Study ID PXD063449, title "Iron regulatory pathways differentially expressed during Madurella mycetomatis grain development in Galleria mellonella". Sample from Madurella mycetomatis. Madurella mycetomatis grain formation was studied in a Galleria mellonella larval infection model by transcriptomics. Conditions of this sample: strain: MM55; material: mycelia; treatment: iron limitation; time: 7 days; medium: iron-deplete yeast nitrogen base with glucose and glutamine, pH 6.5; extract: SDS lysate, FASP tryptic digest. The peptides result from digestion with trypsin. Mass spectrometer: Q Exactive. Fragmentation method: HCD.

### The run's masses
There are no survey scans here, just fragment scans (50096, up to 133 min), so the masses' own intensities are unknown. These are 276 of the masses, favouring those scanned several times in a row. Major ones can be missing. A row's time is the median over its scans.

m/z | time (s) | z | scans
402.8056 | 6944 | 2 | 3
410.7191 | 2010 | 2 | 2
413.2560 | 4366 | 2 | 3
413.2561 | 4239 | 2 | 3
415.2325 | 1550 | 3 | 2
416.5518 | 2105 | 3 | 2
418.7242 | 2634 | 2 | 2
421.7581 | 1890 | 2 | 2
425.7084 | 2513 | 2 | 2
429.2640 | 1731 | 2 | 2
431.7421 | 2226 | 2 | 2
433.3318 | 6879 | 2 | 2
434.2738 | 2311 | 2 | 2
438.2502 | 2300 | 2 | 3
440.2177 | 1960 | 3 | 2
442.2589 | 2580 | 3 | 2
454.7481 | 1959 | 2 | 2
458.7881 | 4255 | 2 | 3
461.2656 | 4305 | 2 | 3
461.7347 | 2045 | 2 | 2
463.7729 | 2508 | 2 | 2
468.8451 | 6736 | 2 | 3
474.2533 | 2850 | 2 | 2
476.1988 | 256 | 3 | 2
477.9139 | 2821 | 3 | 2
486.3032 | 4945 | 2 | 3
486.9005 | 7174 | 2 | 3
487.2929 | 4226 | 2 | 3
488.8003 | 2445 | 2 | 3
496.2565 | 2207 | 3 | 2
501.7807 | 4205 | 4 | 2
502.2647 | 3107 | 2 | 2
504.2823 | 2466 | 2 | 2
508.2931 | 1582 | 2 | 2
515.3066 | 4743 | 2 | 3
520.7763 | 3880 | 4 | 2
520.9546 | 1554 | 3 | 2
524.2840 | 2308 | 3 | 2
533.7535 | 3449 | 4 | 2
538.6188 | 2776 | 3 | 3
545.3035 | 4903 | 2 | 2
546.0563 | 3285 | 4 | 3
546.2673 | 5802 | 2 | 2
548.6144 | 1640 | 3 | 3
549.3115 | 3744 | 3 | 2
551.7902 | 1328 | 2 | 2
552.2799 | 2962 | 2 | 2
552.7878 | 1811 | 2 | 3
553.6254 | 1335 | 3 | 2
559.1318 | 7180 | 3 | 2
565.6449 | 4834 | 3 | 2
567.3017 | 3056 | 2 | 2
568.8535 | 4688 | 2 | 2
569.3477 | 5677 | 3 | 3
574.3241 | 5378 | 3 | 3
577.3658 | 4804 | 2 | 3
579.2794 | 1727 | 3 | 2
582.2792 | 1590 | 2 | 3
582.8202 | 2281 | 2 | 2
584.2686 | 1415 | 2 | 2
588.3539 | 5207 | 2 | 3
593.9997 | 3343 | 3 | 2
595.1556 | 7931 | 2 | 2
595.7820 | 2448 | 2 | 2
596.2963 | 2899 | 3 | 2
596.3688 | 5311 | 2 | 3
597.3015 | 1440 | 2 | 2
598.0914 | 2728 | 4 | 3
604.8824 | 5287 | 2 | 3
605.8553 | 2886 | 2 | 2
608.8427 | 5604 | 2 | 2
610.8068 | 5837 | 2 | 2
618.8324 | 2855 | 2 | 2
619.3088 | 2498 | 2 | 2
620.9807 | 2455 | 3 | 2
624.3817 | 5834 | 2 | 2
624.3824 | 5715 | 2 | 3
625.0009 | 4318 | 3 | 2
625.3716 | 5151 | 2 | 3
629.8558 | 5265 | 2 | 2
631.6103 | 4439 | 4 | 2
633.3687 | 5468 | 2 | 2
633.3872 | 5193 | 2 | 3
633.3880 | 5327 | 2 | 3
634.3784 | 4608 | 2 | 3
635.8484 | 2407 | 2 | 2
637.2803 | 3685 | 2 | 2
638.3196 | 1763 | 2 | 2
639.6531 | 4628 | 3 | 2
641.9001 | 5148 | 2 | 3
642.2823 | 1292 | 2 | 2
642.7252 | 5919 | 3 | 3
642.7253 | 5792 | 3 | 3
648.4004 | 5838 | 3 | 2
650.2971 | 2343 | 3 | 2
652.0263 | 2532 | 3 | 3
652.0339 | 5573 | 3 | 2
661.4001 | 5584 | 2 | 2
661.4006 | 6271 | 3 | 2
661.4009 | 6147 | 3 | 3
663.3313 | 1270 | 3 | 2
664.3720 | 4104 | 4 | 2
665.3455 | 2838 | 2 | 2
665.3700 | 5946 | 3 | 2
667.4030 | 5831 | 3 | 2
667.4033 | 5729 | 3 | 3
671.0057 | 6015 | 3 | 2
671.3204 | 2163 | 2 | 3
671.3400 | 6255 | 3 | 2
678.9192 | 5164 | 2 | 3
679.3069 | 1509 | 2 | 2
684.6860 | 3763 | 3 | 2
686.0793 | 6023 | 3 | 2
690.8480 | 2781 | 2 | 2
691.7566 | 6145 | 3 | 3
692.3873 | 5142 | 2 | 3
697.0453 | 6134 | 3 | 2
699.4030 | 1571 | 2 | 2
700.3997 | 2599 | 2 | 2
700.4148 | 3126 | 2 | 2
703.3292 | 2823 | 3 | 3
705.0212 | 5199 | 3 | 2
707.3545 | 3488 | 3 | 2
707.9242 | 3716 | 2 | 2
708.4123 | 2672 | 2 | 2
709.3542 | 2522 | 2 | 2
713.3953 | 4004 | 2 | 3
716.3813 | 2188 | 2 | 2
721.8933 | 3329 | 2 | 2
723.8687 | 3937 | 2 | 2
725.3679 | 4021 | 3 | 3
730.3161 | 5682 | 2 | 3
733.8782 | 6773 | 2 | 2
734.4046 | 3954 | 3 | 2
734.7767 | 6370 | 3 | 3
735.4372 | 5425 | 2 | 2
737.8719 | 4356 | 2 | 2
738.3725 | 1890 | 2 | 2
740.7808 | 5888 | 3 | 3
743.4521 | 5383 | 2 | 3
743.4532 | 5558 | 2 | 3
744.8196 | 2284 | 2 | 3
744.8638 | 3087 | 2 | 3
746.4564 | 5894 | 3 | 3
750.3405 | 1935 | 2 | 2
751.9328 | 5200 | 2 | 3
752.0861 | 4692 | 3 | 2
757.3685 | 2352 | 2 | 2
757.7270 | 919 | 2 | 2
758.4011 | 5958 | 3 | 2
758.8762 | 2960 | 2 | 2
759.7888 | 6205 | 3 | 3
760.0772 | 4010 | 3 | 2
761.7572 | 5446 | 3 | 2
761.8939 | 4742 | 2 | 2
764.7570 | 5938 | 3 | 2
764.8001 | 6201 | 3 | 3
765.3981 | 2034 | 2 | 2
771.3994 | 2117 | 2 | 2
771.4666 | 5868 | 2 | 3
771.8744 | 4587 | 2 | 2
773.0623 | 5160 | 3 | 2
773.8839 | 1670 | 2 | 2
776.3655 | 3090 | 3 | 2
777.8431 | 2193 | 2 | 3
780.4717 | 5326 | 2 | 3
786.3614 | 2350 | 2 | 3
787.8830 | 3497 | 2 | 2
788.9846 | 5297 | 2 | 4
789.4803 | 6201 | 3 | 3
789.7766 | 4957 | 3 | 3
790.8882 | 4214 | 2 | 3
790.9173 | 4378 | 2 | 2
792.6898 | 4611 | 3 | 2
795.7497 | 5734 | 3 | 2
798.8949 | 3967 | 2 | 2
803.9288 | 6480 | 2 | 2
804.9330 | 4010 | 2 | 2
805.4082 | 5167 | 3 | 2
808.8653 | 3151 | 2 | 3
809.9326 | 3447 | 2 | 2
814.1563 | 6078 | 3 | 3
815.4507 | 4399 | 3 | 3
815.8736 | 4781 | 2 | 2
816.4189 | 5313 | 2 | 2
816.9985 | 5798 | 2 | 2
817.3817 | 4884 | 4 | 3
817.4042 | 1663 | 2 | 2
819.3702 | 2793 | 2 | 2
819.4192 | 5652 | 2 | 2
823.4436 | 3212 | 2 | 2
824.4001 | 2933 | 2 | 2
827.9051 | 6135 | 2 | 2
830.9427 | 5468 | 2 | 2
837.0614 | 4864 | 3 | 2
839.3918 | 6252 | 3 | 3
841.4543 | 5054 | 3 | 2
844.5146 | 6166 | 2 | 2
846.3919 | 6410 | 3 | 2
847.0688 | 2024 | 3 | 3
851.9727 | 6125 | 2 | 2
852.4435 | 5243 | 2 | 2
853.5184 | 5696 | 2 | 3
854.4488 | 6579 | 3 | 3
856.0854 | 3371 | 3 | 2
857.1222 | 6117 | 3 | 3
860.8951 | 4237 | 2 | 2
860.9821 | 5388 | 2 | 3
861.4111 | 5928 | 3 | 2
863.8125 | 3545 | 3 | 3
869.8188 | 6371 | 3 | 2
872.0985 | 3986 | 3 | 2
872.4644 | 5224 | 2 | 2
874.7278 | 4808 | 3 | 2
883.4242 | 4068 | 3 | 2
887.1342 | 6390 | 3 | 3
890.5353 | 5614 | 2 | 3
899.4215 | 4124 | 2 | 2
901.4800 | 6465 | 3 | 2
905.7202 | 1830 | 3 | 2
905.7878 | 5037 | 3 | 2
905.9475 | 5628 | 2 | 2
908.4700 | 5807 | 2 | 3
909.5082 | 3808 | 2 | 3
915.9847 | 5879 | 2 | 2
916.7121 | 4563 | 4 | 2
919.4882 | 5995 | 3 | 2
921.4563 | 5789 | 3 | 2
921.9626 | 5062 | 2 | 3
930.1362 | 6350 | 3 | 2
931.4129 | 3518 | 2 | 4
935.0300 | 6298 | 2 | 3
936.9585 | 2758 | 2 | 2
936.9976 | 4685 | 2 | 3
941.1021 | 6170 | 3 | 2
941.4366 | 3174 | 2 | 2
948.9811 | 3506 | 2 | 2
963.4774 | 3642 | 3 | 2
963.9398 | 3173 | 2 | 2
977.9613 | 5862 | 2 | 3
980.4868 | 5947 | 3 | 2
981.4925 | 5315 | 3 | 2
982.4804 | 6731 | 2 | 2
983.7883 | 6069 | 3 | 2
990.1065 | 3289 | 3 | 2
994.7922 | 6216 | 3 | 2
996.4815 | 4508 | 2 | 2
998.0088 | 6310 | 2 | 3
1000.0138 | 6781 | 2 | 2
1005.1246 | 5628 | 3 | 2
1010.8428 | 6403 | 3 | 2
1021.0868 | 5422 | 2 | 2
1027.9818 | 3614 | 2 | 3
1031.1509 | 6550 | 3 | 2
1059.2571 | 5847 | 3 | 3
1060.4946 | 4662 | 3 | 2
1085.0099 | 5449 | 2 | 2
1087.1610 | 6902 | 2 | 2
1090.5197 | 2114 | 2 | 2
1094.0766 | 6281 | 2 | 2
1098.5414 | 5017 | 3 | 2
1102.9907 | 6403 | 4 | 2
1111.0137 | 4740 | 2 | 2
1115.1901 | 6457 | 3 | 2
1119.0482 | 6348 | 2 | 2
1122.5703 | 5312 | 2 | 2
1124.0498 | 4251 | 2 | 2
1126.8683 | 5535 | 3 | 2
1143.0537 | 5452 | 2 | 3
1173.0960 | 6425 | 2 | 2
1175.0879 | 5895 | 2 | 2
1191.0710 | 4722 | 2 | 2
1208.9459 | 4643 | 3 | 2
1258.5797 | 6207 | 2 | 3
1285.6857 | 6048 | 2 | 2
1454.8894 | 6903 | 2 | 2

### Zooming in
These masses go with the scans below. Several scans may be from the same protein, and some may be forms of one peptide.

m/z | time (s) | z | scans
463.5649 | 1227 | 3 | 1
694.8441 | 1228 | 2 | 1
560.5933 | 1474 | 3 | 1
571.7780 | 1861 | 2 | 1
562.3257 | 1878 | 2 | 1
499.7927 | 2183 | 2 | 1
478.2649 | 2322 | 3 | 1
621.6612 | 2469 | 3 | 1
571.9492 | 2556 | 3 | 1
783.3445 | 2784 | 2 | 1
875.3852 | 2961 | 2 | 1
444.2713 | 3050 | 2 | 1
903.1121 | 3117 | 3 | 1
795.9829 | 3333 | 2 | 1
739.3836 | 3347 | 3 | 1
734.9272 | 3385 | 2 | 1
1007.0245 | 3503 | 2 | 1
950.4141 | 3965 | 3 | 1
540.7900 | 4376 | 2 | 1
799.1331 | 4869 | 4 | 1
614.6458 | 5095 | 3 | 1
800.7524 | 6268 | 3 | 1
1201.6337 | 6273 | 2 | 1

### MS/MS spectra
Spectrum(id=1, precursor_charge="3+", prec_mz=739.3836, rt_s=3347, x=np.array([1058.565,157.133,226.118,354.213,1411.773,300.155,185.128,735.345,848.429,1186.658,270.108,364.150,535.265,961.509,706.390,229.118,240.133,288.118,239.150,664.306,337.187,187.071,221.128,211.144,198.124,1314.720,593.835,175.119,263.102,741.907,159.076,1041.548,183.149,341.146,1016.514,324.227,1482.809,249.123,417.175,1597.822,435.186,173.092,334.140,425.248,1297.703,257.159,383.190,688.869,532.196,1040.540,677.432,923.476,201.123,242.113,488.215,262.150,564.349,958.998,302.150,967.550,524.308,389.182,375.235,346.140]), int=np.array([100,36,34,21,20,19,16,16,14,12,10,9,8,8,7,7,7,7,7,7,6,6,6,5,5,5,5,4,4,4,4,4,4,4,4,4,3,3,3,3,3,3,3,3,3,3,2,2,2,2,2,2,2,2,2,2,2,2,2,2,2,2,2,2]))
Peaks accounted for: 175.12 (y1), 262.15 (y2), 375.24 (y3), 535.27 (y4), 664.31 (y5), 735.35 (y6), 848.43 (y7), 961.51 (y8), 1058.57 (y9), 1186.66 (y10), 593.84 (y10 2+), 1314.72 (y11), 1411.77 (y12), 706.39 (y12 2+), 1482.81 (y13), 741.91 (y13 2+), 1597.82 (y14), 923.48 (y16 2+), 959.00 (y17 2+), 1016.51 (y18 2+), 185.13 (b2), 300.16 (b3), 1041.55 (y9-NH3), 1297.70 (y11-NH3), 157.13 (a2), 159.08 (int DA-CO), 173.09 (int AT), 183.15 (int PL-CO), 187.07 (int DA), 198.12 (int PQ-CO), 201.12 (int LS), 211.14 (int PL), 221.13 (int TF-CO), 226.12 (int PQ), 229.12 (int LD), 249.12 (int TF), 257.16 (int QK), 263.10 (int FD), 270.11 (int DAT-H2O), 288.12 (int DAT), 324.23 (int PLL), 334.14 (int FDA), 346.14 (int TFD-H2O), 354.21 (int PQK), 364.15 (int TFD), 425.25 (int APQK), 435.19 (int DATF), 524.31 (int PLLAE), 564.35 (int PQKPL), 677.43 (int PQKPLL)
Putative peptide: ALDATFDAPQKPLLAEC[Carbamidomethyl]LSR
ID confidence: 0.99
Protein: G domain-containing protein (MMYC01_201089, A0A175WGE2)

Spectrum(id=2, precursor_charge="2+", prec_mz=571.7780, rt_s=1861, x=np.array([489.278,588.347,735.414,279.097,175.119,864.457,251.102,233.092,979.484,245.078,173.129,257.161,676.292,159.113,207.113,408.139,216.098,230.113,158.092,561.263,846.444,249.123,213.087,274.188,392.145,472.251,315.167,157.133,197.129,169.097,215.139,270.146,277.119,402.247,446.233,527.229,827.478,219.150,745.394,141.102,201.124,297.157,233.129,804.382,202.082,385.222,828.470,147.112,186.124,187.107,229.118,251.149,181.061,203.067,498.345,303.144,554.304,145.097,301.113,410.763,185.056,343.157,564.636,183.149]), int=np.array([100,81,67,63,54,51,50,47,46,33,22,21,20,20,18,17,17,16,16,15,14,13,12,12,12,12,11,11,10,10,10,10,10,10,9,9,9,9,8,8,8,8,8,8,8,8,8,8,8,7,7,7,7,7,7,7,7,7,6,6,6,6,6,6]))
Peaks accounted for: 175.12 (y1), 274.19 (y2), 402.25 (y3), 489.28 (y4), 588.35 (y5), 735.41 (y6), 864.46 (y7), 979.48 (y8), 279.10 (b2), 408.14 (b3), 158.09 (y1-NH3), 257.16 (y2-NH3), 385.22 (y3-NH3), 472.25 (y4-NH3), 846.44 (y7-H2O), 251.10 (a2), 159.11 (int VS-CO), 169.10 (int VS-H2O), 187.11 (int VS), 216.10 (int SQ), 245.08 (int DE), 249.12 (int EF-CO), 277.12 (int EF), 297.16 (int VSQ-H2O), 315.17 (int VSQ), 392.15 (int DEF)
Putative peptide: YDEFVSQVR
ID confidence: 0.99
Protein: G domain-containing protein (MMYC01_201089, A0A175WGE2)

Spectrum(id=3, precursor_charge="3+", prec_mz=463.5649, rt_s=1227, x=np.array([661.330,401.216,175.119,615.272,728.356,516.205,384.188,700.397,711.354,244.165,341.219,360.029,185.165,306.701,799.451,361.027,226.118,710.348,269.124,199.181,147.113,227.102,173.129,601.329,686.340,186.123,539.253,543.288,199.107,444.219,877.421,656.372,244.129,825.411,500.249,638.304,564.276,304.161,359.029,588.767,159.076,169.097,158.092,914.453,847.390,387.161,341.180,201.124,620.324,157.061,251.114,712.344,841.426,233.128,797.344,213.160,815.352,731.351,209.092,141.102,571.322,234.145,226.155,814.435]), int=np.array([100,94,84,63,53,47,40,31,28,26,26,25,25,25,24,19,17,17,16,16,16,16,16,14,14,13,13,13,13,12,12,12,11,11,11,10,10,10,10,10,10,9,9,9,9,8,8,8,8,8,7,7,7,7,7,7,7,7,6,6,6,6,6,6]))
Peaks accounted for: 175.12 (y1), 304.16 (y2), 401.22 (y3), 564.28 (y4), 661.33 (y5), 588.77 (y9 2+), 638.30 (y10 2+), 213.16 (b2), 728.36 (b6), 825.41 (b7), 158.09 (y1-NH3), 384.19 (y3-NH3), 710.35 (b6-H2O), 185.17 (a2), 199.11 (int PE-CO), 209.09 (int PE-H2O), 227.10 (int PE), 387.16 (int RDD), 500.25 (int VERD), 516.21 (int ERDD)
Putative peptide: IVERDDPYPER
ID confidence: 0.99
Protein: Nipped-B-like protein B (MMYC01_201110, A0A175WEI0)

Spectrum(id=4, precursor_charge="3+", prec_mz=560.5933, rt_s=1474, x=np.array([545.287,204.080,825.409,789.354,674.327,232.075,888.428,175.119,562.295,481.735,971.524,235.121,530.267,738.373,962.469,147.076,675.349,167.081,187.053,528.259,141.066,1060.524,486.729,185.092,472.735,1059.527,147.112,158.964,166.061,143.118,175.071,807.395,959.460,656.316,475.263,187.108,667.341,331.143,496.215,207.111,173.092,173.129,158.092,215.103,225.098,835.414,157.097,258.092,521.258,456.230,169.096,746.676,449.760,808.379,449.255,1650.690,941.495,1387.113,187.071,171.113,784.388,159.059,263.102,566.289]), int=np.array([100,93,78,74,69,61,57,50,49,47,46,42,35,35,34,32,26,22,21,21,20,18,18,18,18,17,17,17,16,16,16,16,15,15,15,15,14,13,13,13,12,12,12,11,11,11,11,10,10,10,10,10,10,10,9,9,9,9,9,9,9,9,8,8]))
Peaks accounted for: 175.12 (y1), 566.29 (y4), 667.34 (y5), 738.37 (y6), 825.41 (y7), 962.47 (y8), 481.74 (y8 2+), 1059.53 (y9), 530.27 (y9 2+), 175.07 (b2), 158.09 (y1-NH3), 807.40 (y7-H2O), 808.38 (y7-NH3), 472.74 (y8-H2O 2+), 521.26 (y9-H2O 2+), 147.08 (a2), 1060.52 (y9 M+1)
Putative peptide: SSFDPSPHSATYVER
ID confidence: 0.99
Protein: Nipped-B-like protein B (MMYC01_201110, A0A175WEI0)

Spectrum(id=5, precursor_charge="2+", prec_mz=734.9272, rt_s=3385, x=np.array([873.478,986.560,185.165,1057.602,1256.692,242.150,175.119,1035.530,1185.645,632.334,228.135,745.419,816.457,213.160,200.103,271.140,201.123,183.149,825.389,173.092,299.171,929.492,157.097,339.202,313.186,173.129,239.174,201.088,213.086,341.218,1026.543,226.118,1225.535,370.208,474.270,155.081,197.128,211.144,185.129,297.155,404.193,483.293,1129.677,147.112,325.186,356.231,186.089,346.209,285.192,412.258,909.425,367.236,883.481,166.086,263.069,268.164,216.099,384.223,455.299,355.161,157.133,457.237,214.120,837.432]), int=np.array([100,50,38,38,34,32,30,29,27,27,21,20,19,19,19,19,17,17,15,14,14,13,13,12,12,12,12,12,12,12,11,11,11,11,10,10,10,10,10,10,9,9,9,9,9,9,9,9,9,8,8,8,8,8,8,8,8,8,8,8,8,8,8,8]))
Peaks accounted for: 175.12 (y1), 474.27 (y4), 632.33 (y6), 745.42 (y7), 816.46 (y8), 873.48 (y9), 986.56 (y10), 1057.60 (y11), 1185.65 (y13), 1256.69 (y14), 213.16 (b2), 341.22 (b4), 412.26 (b5), 483.29 (b6), 457.24 (y4-NH3), 185.17 (a2), 455.30 (a6), 157.13 (int LA-CO), 185.13 (int LA), 200.10 (int AGA), 242.15 (int LAG), 271.14 (int AGAA), 299.17 (int GALG), 313.19 (int LAGA)
Putative peptide: VLAGAALGALGTEVAR
ID confidence: 0.99
Protein: Nipped-B-like protein B (MMYC01_201110, A0A175WEI0)

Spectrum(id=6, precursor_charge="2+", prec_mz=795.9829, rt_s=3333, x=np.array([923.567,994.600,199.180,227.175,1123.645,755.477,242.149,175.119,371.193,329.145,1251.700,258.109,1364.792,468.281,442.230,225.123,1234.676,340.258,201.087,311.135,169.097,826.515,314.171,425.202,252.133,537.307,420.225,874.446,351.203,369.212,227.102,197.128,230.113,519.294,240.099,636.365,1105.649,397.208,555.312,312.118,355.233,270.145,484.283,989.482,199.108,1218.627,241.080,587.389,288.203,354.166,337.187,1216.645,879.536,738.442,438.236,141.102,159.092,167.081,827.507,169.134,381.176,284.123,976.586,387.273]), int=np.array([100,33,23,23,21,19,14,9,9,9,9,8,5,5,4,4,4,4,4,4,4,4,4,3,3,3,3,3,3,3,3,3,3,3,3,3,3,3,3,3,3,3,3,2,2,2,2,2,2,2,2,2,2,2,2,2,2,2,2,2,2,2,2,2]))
Peaks accounted for: 175.12 (y1), 288.20 (y2), 387.27 (y3), 587.39 (y5), 755.48 (y7), 826.52 (y8), 923.57 (y9), 994.60 (y10), 1123.65 (y11), 1251.70 (y12), 1364.79 (y13), 227.18 (b2), 340.26 (b3), 976.59 (y10-H2O), 1234.68 (y12-NH3), 199.18 (a2), 141.10 (int AP-CO), 169.10 (int AP), 201.09 (int EA), 230.11 (int QE-CO), 240.10 (int QE-H2O), 242.15 (int LQ), 252.13 (int PAT-H2O), 258.11 (int QE), 270.15 (int PAT), 311.14 (int QEA-H2O), 329.15 (int QEA), 337.19 (int APAP), 355.23 (int ILQ), 369.21 (int PATV), 371.19 (int LQE), 438.24 (int PAPAT), 442.23 (int LQEA), 468.28 (int PATVV)
Putative peptide: IILQEAPAPATVVIR
ID confidence: 0.99
Protein: Nipped-B-like protein B (MMYC01_201110, A0A175WEI0)

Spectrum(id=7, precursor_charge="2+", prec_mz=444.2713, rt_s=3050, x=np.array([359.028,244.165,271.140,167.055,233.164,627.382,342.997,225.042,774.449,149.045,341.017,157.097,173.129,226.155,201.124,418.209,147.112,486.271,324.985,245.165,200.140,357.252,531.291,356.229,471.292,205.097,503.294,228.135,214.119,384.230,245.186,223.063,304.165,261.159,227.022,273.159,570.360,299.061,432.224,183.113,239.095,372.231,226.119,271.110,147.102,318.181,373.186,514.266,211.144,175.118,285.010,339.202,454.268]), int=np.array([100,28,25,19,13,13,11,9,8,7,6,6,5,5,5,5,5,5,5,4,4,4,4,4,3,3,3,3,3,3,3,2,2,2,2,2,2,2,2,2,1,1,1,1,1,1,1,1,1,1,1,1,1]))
Peaks accounted for: 147.11 (y1), 244.17 (y2), 357.25 (y3), 471.29 (y4), 570.36 (y5), 627.38 (y6), 774.45 (y7), 261.16 (b2), 318.18 (b3), 531.29 (b5), 226.16 (y2-H2O), 454.27 (y4-NH3), 514.27 (b5-NH3), 233.16 (a2), 503.29 (a5), 271.14 (int GVN), 304.17 (int FGV), 418.21 (int FGVN)
Putative peptide: IFGVNLPK
ID confidence: 0.99
Protein: G domain-containing protein (MMYC01_201089, A0A175WGE2)

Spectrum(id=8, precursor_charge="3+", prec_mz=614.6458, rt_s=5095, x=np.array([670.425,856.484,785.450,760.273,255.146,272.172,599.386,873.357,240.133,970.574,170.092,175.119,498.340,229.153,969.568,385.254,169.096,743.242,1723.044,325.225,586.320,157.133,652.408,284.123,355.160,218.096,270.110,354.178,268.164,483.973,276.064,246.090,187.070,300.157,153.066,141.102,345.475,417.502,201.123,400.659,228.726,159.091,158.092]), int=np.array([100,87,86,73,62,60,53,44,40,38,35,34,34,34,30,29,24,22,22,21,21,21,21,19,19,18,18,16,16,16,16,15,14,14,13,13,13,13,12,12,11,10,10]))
Peaks accounted for: 175.12 (y1), 272.17 (y2), 385.25 (y3), 498.34 (y4), 599.39 (y5), 670.43 (y6), 785.45 (y7), 856.48 (y8), 969.57 (y9), 246.09 (b2), 760.27 (b7), 873.36 (b8), 158.09 (y1-NH3), 255.15 (y2-NH3), 652.41 (y6-H2O), 743.24 (b7-NH3), 218.10 (a2), 141.10 (int PA-CO), 169.10 (int PA), 187.07 (int AD), 240.13 (int PAA), 276.06 (int C[Carbamidomethyl]D), 284.12 (int DPA), 300.16 (int LAD), 355.16 (int DPAA)
Putative peptide: NMC[Carbamidomethyl]DPAAILADATLLPR
ID confidence: 0.99
Protein: G domain-containing protein (MMYC01_201089, A0A175WGE2)

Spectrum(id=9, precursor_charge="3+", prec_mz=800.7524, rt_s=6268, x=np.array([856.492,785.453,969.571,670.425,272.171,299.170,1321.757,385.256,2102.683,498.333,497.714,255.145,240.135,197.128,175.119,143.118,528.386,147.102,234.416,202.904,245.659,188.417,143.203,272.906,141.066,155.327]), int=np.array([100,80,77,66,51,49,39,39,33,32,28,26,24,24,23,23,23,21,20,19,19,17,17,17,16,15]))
Against scan 8, this peptide measures about 558.32 Da heavier. Recurring here: scan 8's y1, y2, y3, y4, y6, y7, y8 and y9.
Peaks accounted for: 175.12 (y1), 272.17 (y2), 385.26 (y3), 498.33 (y4), 670.43 (y6), 785.45 (y7), 856.49 (y8), 969.57 (y9), 299.17 (b3), 255.15 (y2-NH3), 143.12 (a2), 240.14 (int PAA)
Putative peptide: AVQLFNMC[Carbamidomethyl]DPAAILADATLLPR
ID confidence: 0.90
Protein: G domain-containing protein (MMYC01_201089, A0A175WGE2)

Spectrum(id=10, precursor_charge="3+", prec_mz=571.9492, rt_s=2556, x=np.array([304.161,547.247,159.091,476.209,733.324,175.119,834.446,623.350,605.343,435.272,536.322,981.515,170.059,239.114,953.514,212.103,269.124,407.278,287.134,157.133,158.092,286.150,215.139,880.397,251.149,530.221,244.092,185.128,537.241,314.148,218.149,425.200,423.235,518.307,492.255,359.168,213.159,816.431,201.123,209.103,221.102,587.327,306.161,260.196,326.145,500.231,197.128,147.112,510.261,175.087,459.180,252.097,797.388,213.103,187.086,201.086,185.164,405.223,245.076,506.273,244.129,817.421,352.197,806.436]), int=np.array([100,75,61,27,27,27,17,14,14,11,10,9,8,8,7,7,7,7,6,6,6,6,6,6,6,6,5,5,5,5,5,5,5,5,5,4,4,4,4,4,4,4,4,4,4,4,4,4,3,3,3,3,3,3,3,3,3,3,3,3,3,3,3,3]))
Peaks accounted for: 175.12 (y1), 304.16 (y2), 476.21 (y4), 547.25 (y5), 733.32 (y6), 880.40 (y7), 185.13 (b2), 435.27 (b4), 536.32 (b5), 623.35 (b6), 834.45 (b8), 981.52 (b9), 158.09 (y1-NH3), 286.15 (y2-H2O), 287.13 (y2-NH3), 459.18 (y4-NH3), 530.22 (y5-NH3), 537.24 (y9-H2O 2+), 518.31 (b5-H2O), 605.34 (b6-H2O), 816.43 (b8-H2O), 817.42 (b8-NH3), 157.13 (a2), 407.28 (a4), 953.51 (a9), 212.10 (int PN), 221.10 (int HT-H2O), 239.11 (int HT), 244.09 (int AGD), 245.08 (int DE), 251.15 (int IH), 326.15 (int HTS), 352.20 (int IHT), 423.24 (int AIHT), 159.09 (imm(W))
Putative peptide: LAIHTSPNFWAGDER
ID confidence: 0.99
Protein: G domain-containing protein (MMYC01_201089, A0A175WGE2)

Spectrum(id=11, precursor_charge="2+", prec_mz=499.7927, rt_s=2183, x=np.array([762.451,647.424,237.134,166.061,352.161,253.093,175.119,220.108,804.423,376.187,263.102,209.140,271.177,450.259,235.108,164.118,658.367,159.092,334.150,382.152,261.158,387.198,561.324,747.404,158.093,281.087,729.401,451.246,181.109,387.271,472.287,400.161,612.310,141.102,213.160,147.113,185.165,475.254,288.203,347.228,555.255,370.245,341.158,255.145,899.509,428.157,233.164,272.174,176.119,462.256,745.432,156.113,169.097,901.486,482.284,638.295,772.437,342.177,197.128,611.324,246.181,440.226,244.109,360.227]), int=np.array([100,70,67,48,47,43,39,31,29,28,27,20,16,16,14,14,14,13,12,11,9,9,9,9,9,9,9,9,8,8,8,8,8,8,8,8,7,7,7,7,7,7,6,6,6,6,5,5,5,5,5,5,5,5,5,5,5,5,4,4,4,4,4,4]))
Peaks accounted for: 175.12 (y1), 288.20 (y2), 387.27 (y3), 647.42 (y5), 762.45 (y6), 899.51 (y7), 450.26 (y7 2+), 237.13 (b2), 352.16 (b3), 612.31 (b5), 158.09 (y1-NH3), 271.18 (y2-NH3), 370.25 (y3-NH3), 334.15 (b3-H2O), 209.14 (a2), 185.17 (int LV-CO), 213.16 (int LV), 233.16 (int FL-CO), 235.11 (int DF-CO), 253.09 (int HD), 261.16 (int FL), 263.10 (int DF), 360.23 (int FLV), 376.19 (int DFL), 400.16 (int HDF), 475.25 (int DFLV)
Putative peptide: VHDFLVLR
ID confidence: 0.99
Protein: G domain-containing protein (MMYC01_201089, A0A175WGE2)

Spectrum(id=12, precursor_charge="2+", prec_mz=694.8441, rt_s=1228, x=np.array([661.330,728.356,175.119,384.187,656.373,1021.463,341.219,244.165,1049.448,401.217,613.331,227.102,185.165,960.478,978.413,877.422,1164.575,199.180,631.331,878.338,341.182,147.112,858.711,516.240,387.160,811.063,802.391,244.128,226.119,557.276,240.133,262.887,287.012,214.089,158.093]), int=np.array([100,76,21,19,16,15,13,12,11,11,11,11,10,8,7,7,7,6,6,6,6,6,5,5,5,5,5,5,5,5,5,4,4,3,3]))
Same neutral mass as scan 3, in a different charge state and at about the same time. The peaks in common include scan 3's b6, y1, y3 and y5.
Peaks accounted for: 175.12 (y1), 401.22 (y3), 661.33 (y5), 613.33 (b5), 728.36 (b6), 158.09 (y1-NH3), 384.19 (y3-NH3), 185.17 (a2), 227.10 (int PE), 387.16 (int RDD)
Putative peptide: IVERDDPYPER
ID confidence: 0.90
Protein: Nipped-B-like protein B (MMYC01_201110, A0A175WEI0)

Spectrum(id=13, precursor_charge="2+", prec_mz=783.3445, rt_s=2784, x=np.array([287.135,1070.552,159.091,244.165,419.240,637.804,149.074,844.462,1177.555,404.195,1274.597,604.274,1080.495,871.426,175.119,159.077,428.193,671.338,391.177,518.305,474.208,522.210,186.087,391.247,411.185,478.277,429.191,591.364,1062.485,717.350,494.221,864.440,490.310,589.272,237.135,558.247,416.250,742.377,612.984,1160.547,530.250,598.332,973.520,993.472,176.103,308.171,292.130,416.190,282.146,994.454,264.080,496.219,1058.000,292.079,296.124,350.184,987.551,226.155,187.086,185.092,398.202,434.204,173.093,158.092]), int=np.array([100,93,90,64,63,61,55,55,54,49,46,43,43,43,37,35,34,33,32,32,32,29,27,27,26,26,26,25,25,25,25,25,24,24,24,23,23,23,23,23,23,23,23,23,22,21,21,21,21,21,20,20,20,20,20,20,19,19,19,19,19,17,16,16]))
Peaks accounted for: 244.17 (y2), 404.20 (y3), 604.27 (y5), 717.35 (y6), 864.44 (y7), 993.47 (y8), 1080.50 (y9), 1177.56 (y10), 589.27 (y10 2+), 1274.60 (y11), 637.80 (y11 2+), 292.08 (b2), 226.16 (y2-H2O), 350.18 (y6-H2O 2+), 1062.49 (y9-H2O), 1160.55 (y10-NH3), 264.08 (a2), 282.15 (int PPS), 411.19 (int PPSE), 671.34 (int PPSEFL)
Putative peptide: MC[Carbamidomethyl]PPSEFLAEC[Carbamidomethyl]PK
ID confidence: 0.99
Protein: G domain-containing protein (MMYC01_201089, A0A175WGE2)

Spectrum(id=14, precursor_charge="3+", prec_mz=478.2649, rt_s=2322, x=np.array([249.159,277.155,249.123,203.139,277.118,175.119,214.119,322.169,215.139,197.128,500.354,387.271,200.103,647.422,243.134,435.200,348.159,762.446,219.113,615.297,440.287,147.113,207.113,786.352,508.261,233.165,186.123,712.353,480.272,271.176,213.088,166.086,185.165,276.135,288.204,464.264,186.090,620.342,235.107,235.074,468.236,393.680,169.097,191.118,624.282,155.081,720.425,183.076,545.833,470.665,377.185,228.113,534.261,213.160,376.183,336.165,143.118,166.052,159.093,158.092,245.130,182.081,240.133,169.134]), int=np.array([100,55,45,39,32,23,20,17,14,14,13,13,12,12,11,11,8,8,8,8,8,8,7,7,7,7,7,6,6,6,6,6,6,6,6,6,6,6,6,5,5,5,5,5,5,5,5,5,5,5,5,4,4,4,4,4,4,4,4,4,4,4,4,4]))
Against scan 11, this peptide measures about 434.20 Da heavier. Shared peaks include that scan's y1, y2, y3, y5 and y6. Moved by the same mass: that scan's b3 to 786.35 (b6 here).
Peaks accounted for: 175.12 (y1), 288.20 (y2), 387.27 (y3), 500.35 (y4), 647.42 (y5), 762.45 (y6), 435.20 (b3), 534.26 (b4), 336.17 (b5 2+), 786.35 (b6), 393.68 (b6 2+), 158.09 (y1-NH3), 271.18 (y2-NH3)
Putative peptide: YDRVHDFLVLR
ID confidence: 0.90
Protein: G domain-containing protein (MMYC01_201089, A0A175WGE2)

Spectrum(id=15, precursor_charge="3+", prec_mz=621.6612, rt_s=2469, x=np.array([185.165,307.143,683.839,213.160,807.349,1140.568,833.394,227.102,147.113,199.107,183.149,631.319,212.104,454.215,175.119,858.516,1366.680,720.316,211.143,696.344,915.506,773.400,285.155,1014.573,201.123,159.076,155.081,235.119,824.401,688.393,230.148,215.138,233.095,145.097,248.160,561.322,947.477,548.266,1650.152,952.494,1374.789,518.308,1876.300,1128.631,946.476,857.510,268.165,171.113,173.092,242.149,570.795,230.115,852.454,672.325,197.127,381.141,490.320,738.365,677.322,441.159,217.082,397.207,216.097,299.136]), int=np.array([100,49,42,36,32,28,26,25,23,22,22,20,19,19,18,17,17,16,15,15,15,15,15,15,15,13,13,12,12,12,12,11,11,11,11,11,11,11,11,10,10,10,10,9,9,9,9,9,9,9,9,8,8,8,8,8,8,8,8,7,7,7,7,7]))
Peaks accounted for: 147.11 (y1), 307.14 (y2), 454.22 (y3), 696.34 (y5), 824.40 (y6), 952.49 (y7), 1140.57 (y9), 570.80 (y9 2+), 1366.68 (y11), 683.84 (y11 2+), 213.16 (b2), 185.17 (a2), 285.16 (int LGN)
Putative peptide: LVLGNPESTKQELFC[Carbamidomethyl]K
ID confidence: 0.99
Protein: G domain-containing protein (MMYC01_201089, A0A175WGE2)

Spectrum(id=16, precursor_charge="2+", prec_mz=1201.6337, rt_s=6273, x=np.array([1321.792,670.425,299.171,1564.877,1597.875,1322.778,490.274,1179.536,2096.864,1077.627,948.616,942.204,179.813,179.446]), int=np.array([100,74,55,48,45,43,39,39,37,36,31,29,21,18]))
Peaks accounted for: 670.43 (y6), 1321.79 (y13), 299.17 (b3)
Putative peptide: AVQLFNMC[Carbamidomethyl]DPAAILADATLLPR at M+2
ID confidence: 0.60
Protein: G domain-containing protein (MMYC01_201089, A0A175WGE2), if the peptide is right

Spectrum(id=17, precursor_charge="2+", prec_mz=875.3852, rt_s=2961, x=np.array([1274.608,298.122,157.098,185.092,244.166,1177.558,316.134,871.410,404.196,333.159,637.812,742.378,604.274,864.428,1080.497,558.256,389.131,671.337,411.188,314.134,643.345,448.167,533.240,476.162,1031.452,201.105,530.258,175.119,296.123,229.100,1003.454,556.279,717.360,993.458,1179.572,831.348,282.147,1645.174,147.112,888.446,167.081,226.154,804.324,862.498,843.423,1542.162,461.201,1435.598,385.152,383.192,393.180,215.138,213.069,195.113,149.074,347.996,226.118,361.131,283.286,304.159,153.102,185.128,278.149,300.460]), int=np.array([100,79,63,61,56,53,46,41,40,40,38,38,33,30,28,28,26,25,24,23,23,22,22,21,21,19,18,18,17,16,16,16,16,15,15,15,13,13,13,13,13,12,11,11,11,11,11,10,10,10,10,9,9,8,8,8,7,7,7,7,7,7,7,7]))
Compared with scan 13, the neutral mass is about 184.08 Da heavier. The peaks in common include scan 13's y5, y6, y7, y8, y9, y10, y11 and y11 2+. Shifted by that mass: that scan's b2 to 476.16 (b4 here).
Peaks accounted for: 147.11 (y1), 244.17 (y2), 404.20 (y3), 533.24 (y4), 604.27 (y5), 717.36 (y6), 864.43 (y7), 993.46 (y8), 1080.50 (y9), 1177.56 (y10), 1274.61 (y11), 637.81 (y11 2+), 185.09 (b2), 316.13 (b3), 476.16 (b4), 226.15 (y2-H2O), 167.08 (b2-H2O), 298.12 (b3-H2O), 157.10 (a2), 448.17 (a4), 185.13 (int LA), 195.11 (int PP), 201.11 (int PM-CO), 229.10 (int PM), 282.15 (int PPS), 296.12 (int PSE-H2O), 314.13 (int PSE), 389.13 (int PMC[Carbamidomethyl]), 411.19 (int PPSE), 461.20 (int PSEF), 558.26 (int PPSEF), 671.34 (int PPSEFL)
Putative peptide: SPMC[Carbamidomethyl]PPSEFLAEC[Carbamidomethyl]PK
ID confidence: 0.99
Protein: G domain-containing protein (MMYC01_201089, A0A175WGE2)

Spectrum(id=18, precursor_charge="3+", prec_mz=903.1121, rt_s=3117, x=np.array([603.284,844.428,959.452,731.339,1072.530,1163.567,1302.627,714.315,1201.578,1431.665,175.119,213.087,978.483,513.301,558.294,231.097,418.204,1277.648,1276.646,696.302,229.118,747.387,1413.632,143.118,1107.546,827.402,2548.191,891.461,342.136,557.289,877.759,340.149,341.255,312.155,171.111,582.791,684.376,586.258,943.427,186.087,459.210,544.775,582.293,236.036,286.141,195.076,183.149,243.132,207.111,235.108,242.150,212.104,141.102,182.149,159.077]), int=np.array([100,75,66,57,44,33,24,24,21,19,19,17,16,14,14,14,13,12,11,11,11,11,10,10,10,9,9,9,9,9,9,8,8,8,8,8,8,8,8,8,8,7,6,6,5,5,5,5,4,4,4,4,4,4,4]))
Peaks accounted for: 175.12 (y1), 418.20 (y3), 603.28 (y5), 731.34 (y6), 844.43 (y7), 959.45 (y8), 1072.53 (y9), 1201.58 (y10), 1302.63 (y11), 1431.67 (y12), 341.26 (b3), 513.30 (b5), 891.46 (b9), 978.48 (b10), 1163.57 (b12), 582.29 (b12 2+), 1276.65 (b13), 586.26 (y5-NH3), 714.32 (y6-NH3), 827.40 (y7-NH3), 544.78 (b11-H2O 2+), 143.12 (int GI-CO), 171.11 (int GI), 186.09 (int QG), 207.11 (int SF-CO), 213.09 (int ET-H2O), 229.12 (int LD), 231.10 (int ET), 235.11 (int SF), 242.15 (int LQ), 243.13 (int IE), 459.21 (int TELD), 582.79 (b12 2+ M+1), 1277.65 (b13 M+1)
Putative peptide: KLVGDSFSGSQGIETELDLQGQNER
ID confidence: 0.99
Protein: G domain-containing protein (MMYC01_201089, A0A175WGE2)

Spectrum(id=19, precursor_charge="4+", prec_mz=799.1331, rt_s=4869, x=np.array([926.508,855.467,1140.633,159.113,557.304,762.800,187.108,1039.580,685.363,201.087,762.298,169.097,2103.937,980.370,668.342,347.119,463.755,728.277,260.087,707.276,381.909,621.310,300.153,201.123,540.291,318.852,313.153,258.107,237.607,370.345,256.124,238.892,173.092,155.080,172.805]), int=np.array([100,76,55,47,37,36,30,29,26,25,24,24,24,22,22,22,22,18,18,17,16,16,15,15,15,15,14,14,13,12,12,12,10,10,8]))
Peaks accounted for: 557.30 (y5), 685.36 (y6), 855.47 (y8), 926.51 (y9), 463.76 (y9 2+), 1039.58 (y10), 1140.63 (y11), 187.11 (b2), 668.34 (y6-NH3), 169.10 (b2-H2O), 256.12 (b3-H2O), 313.15 (b4-H2O), 159.11 (a2), 173.09 (int AE-CO), 201.09 (int AE), 201.12 (int VT), 260.09 (int SGD), 300.15 (int AEV), 347.12 (int SSGD)
Putative peptide: VSSGDSEDDTRSFEELAEVTLAGLQHSSVK
ID confidence: 0.60
Protein: G domain-containing protein (MMYC01_201089, A0A175WGE2), if the peptide is right

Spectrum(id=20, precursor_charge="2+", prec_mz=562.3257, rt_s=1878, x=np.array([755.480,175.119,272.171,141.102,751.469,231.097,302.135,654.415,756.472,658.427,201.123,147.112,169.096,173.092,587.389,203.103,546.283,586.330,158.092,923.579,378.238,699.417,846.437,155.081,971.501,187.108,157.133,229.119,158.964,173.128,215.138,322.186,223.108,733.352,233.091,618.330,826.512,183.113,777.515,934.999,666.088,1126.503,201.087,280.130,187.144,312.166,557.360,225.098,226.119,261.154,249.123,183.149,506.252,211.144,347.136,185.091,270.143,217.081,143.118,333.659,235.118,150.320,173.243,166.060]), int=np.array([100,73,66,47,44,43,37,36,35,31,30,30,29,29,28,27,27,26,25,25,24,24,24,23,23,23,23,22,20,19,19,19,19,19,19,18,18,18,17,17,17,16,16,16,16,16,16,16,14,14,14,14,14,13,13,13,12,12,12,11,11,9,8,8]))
Against scan 6, this peptide measures about 467.31 Da lighter. Shared peaks include that scan's y1, y5, y7, y8 and y9.
Peaks accounted for: 175.12 (y1), 587.39 (y5), 658.43 (y6), 755.48 (y7), 378.24 (y7 2+), 826.51 (y8), 923.58 (y9), 201.09 (b2), 158.09 (y1-NH3), 280.13 (b3-H2O), 173.09 (a2), 270.14 (a3)
Putative peptide: EAPAPATVVIR
ID confidence: 0.99
Protein: Nipped-B-like protein B (MMYC01_201110, A0A175WEI0)

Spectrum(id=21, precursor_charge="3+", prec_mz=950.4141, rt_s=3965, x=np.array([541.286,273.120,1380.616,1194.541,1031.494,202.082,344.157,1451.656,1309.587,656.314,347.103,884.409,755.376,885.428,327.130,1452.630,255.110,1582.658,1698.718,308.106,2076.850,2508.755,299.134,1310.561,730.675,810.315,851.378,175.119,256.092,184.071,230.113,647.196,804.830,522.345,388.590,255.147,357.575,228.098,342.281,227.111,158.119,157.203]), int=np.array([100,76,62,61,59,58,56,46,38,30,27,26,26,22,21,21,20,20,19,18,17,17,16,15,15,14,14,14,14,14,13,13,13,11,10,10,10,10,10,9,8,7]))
Peaks accounted for: 175.12 (y1), 541.29 (y5), 656.31 (y6), 755.38 (y7), 884.41 (y8), 1031.49 (y9), 1194.54 (y10), 1309.59 (y11), 1380.62 (y12), 1451.66 (y13), 202.08 (b2), 273.12 (b3), 344.16 (b4), 184.07 (b2-H2O), 255.11 (b3-H2O), 256.09 (b3-NH3), 327.13 (b4-NH3), 2076.85 (b19-NH3), 230.11 (int TQ), 308.11 (int FC[Carbamidomethyl]), 347.10 (int C[Carbamidomethyl]AD)
Putative peptide: NSAAISTQFC[Carbamidomethyl]ADMAADYFEVDTGHAR at M+1
ID confidence: 0.98
Protein: G domain-containing protein (MMYC01_201089, A0A175WGE2)

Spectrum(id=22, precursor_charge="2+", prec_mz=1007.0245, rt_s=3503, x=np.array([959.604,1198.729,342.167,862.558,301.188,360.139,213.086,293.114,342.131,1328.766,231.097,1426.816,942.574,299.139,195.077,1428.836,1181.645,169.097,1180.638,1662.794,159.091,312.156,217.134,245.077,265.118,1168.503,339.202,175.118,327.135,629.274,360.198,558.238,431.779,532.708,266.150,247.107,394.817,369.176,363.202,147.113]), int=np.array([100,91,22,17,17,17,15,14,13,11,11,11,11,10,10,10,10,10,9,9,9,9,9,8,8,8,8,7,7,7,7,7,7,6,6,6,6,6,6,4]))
Peaks accounted for: 175.12 (y1), 862.56 (y8), 959.60 (y9), 1198.73 (y12), 231.10 (b2), 360.14 (b3), 942.57 (y9-NH3), 213.09 (b2-H2O), 342.13 (b3-H2O), 169.10 (int PA), 265.12 (int EY-CO), 266.15 (int APP), 293.11 (int EY), 299.14 (int YY-CO), 327.14 (int YY), 363.20 (int APPP), 369.18 (int EPAA)
Putative peptide: ETEYYEPAAPPPAPIVIR
ID confidence: 0.90
Protein: Nipped-B-like protein B (MMYC01_201110, A0A175WEI0)

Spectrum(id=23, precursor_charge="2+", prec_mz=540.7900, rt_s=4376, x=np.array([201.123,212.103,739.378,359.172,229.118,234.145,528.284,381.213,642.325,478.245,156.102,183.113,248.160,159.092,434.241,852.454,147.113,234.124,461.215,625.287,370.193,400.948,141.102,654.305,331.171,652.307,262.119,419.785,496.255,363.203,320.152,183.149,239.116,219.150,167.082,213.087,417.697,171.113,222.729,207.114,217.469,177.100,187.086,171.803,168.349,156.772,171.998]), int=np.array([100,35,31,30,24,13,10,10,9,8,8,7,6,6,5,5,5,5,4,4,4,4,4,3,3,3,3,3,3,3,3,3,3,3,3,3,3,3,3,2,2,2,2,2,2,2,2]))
Peaks accounted for: 147.11 (y1), 234.15 (y2), 381.21 (y3), 528.28 (y4), 642.33 (y5), 739.38 (y6), 370.19 (y6 2+), 852.45 (y7), 229.12 (b2), 363.20 (y3-H2O), 201.12 (a2), 212.10 (int PN), 234.12 (int NF-CO), 262.12 (int NF), 359.17 (int PNF)
Putative peptide: DILPNFFSK
ID confidence: 0.99
Protein: G domain-containing protein (MMYC01_201089, A0A175WGE2)

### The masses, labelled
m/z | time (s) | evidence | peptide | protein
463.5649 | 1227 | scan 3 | IVERDDPYPER | Nipped-B-like protein B (A0A175WEI0)
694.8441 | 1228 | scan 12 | IVERDDPYPER | Nipped-B-like protein B (A0A175WEI0)
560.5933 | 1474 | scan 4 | SSFDPSPHSATYVER | Nipped-B-like protein B (A0A175WEI0)
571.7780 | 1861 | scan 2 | YDEFVSQVR | G domain-containing protein (A0A175WGE2)
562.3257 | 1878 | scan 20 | EAPAPATVVIR | Nipped-B-like protein B (A0A175WEI0)
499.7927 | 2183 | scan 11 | VHDFLVLR | G domain-containing protein (A0A175WGE2)
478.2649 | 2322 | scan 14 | YDRVHDFLVLR | G domain-containing protein (A0A175WGE2)
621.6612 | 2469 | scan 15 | LVLGNPESTKQELFC[Carbamidomethyl]K | G domain-containing protein (A0A175WGE2)
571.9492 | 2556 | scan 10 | LAIHTSPNFWAGDER | G domain-containing protein (A0A175WGE2)
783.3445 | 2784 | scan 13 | MC[Carbamidomethyl]PPSEFLAEC[Carbamidomethyl]PK | G domain-containing protein (A0A175WGE2)
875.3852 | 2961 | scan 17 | SPMC[Carbamidomethyl]PPSEFLAEC[Carbamidomethyl]PK | G domain-containing protein (A0A175WGE2)
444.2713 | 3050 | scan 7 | IFGVNLPK | G domain-containing protein (A0A175WGE2)
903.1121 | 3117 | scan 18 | KLVGDSFSGSQGIETELDLQGQNER | G domain-containing protein (A0A175WGE2)
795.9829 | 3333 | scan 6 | IILQEAPAPATVVIR | Nipped-B-like protein B (A0A175WEI0)
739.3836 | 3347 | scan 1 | ALDATFDAPQKPLLAEC[Carbamidomethyl]LSR | G domain-containing protein (A0A175WGE2)
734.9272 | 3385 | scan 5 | VLAGAALGALGTEVAR | Nipped-B-like protein B (A0A175WEI0)
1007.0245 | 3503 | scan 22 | ETEYYEPAAPPPAPIVIR | Nipped-B-like protein B (A0A175WEI0)
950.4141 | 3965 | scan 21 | NSAAISTQFC[Carbamidomethyl]ADMAADYFEVDTGHAR at M+1 | G domain-containing protein (A0A175WGE2)
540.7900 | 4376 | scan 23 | DILPNFFSK | G domain-containing protein (A0A175WGE2)
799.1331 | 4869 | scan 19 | VSSGDSEDDTRSFEELAEVTLAGLQHSSVK (uncertain) | G domain-containing protein (A0A175WGE2), if the peptide is right
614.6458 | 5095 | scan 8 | NMC[Carbamidomethyl]DPAAILADATLLPR | G domain-containing protein (A0A175WGE2)
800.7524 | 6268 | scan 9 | AVQLFNMC[Carbamidomethyl]DPAAILADATLLPR | G domain-containing protein (A0A175WGE2)
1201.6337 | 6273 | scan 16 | AVQLFNMC[Carbamidomethyl]DPAAILADATLLPR at M+2 (uncertain) | G domain-containing protein (A0A175WGE2), if the peptide is right

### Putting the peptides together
- Scans 1, 2, 7, 8, 9, 10, 11, 13, 14, 15, 17, 18, 21 and 23: 14 peptides of G domain-containing protein (MMYC01_201089, A0A175WGE2). These scans cover residues 6-20, 24-87, 89-99, 152-160, 248-273 and 282-332 of its 486 residues. Scans 16 and 19 may belong here too.
- Scans 3, 4, 5, 6, 12, 20 and 22: 6 peptides of Nipped-B-like protein B (MMYC01_201110, A0A175WEI0). These scans cover residues 81-95, 127-137, 246-263, 271-285 and 415-430 of its 1283 residues.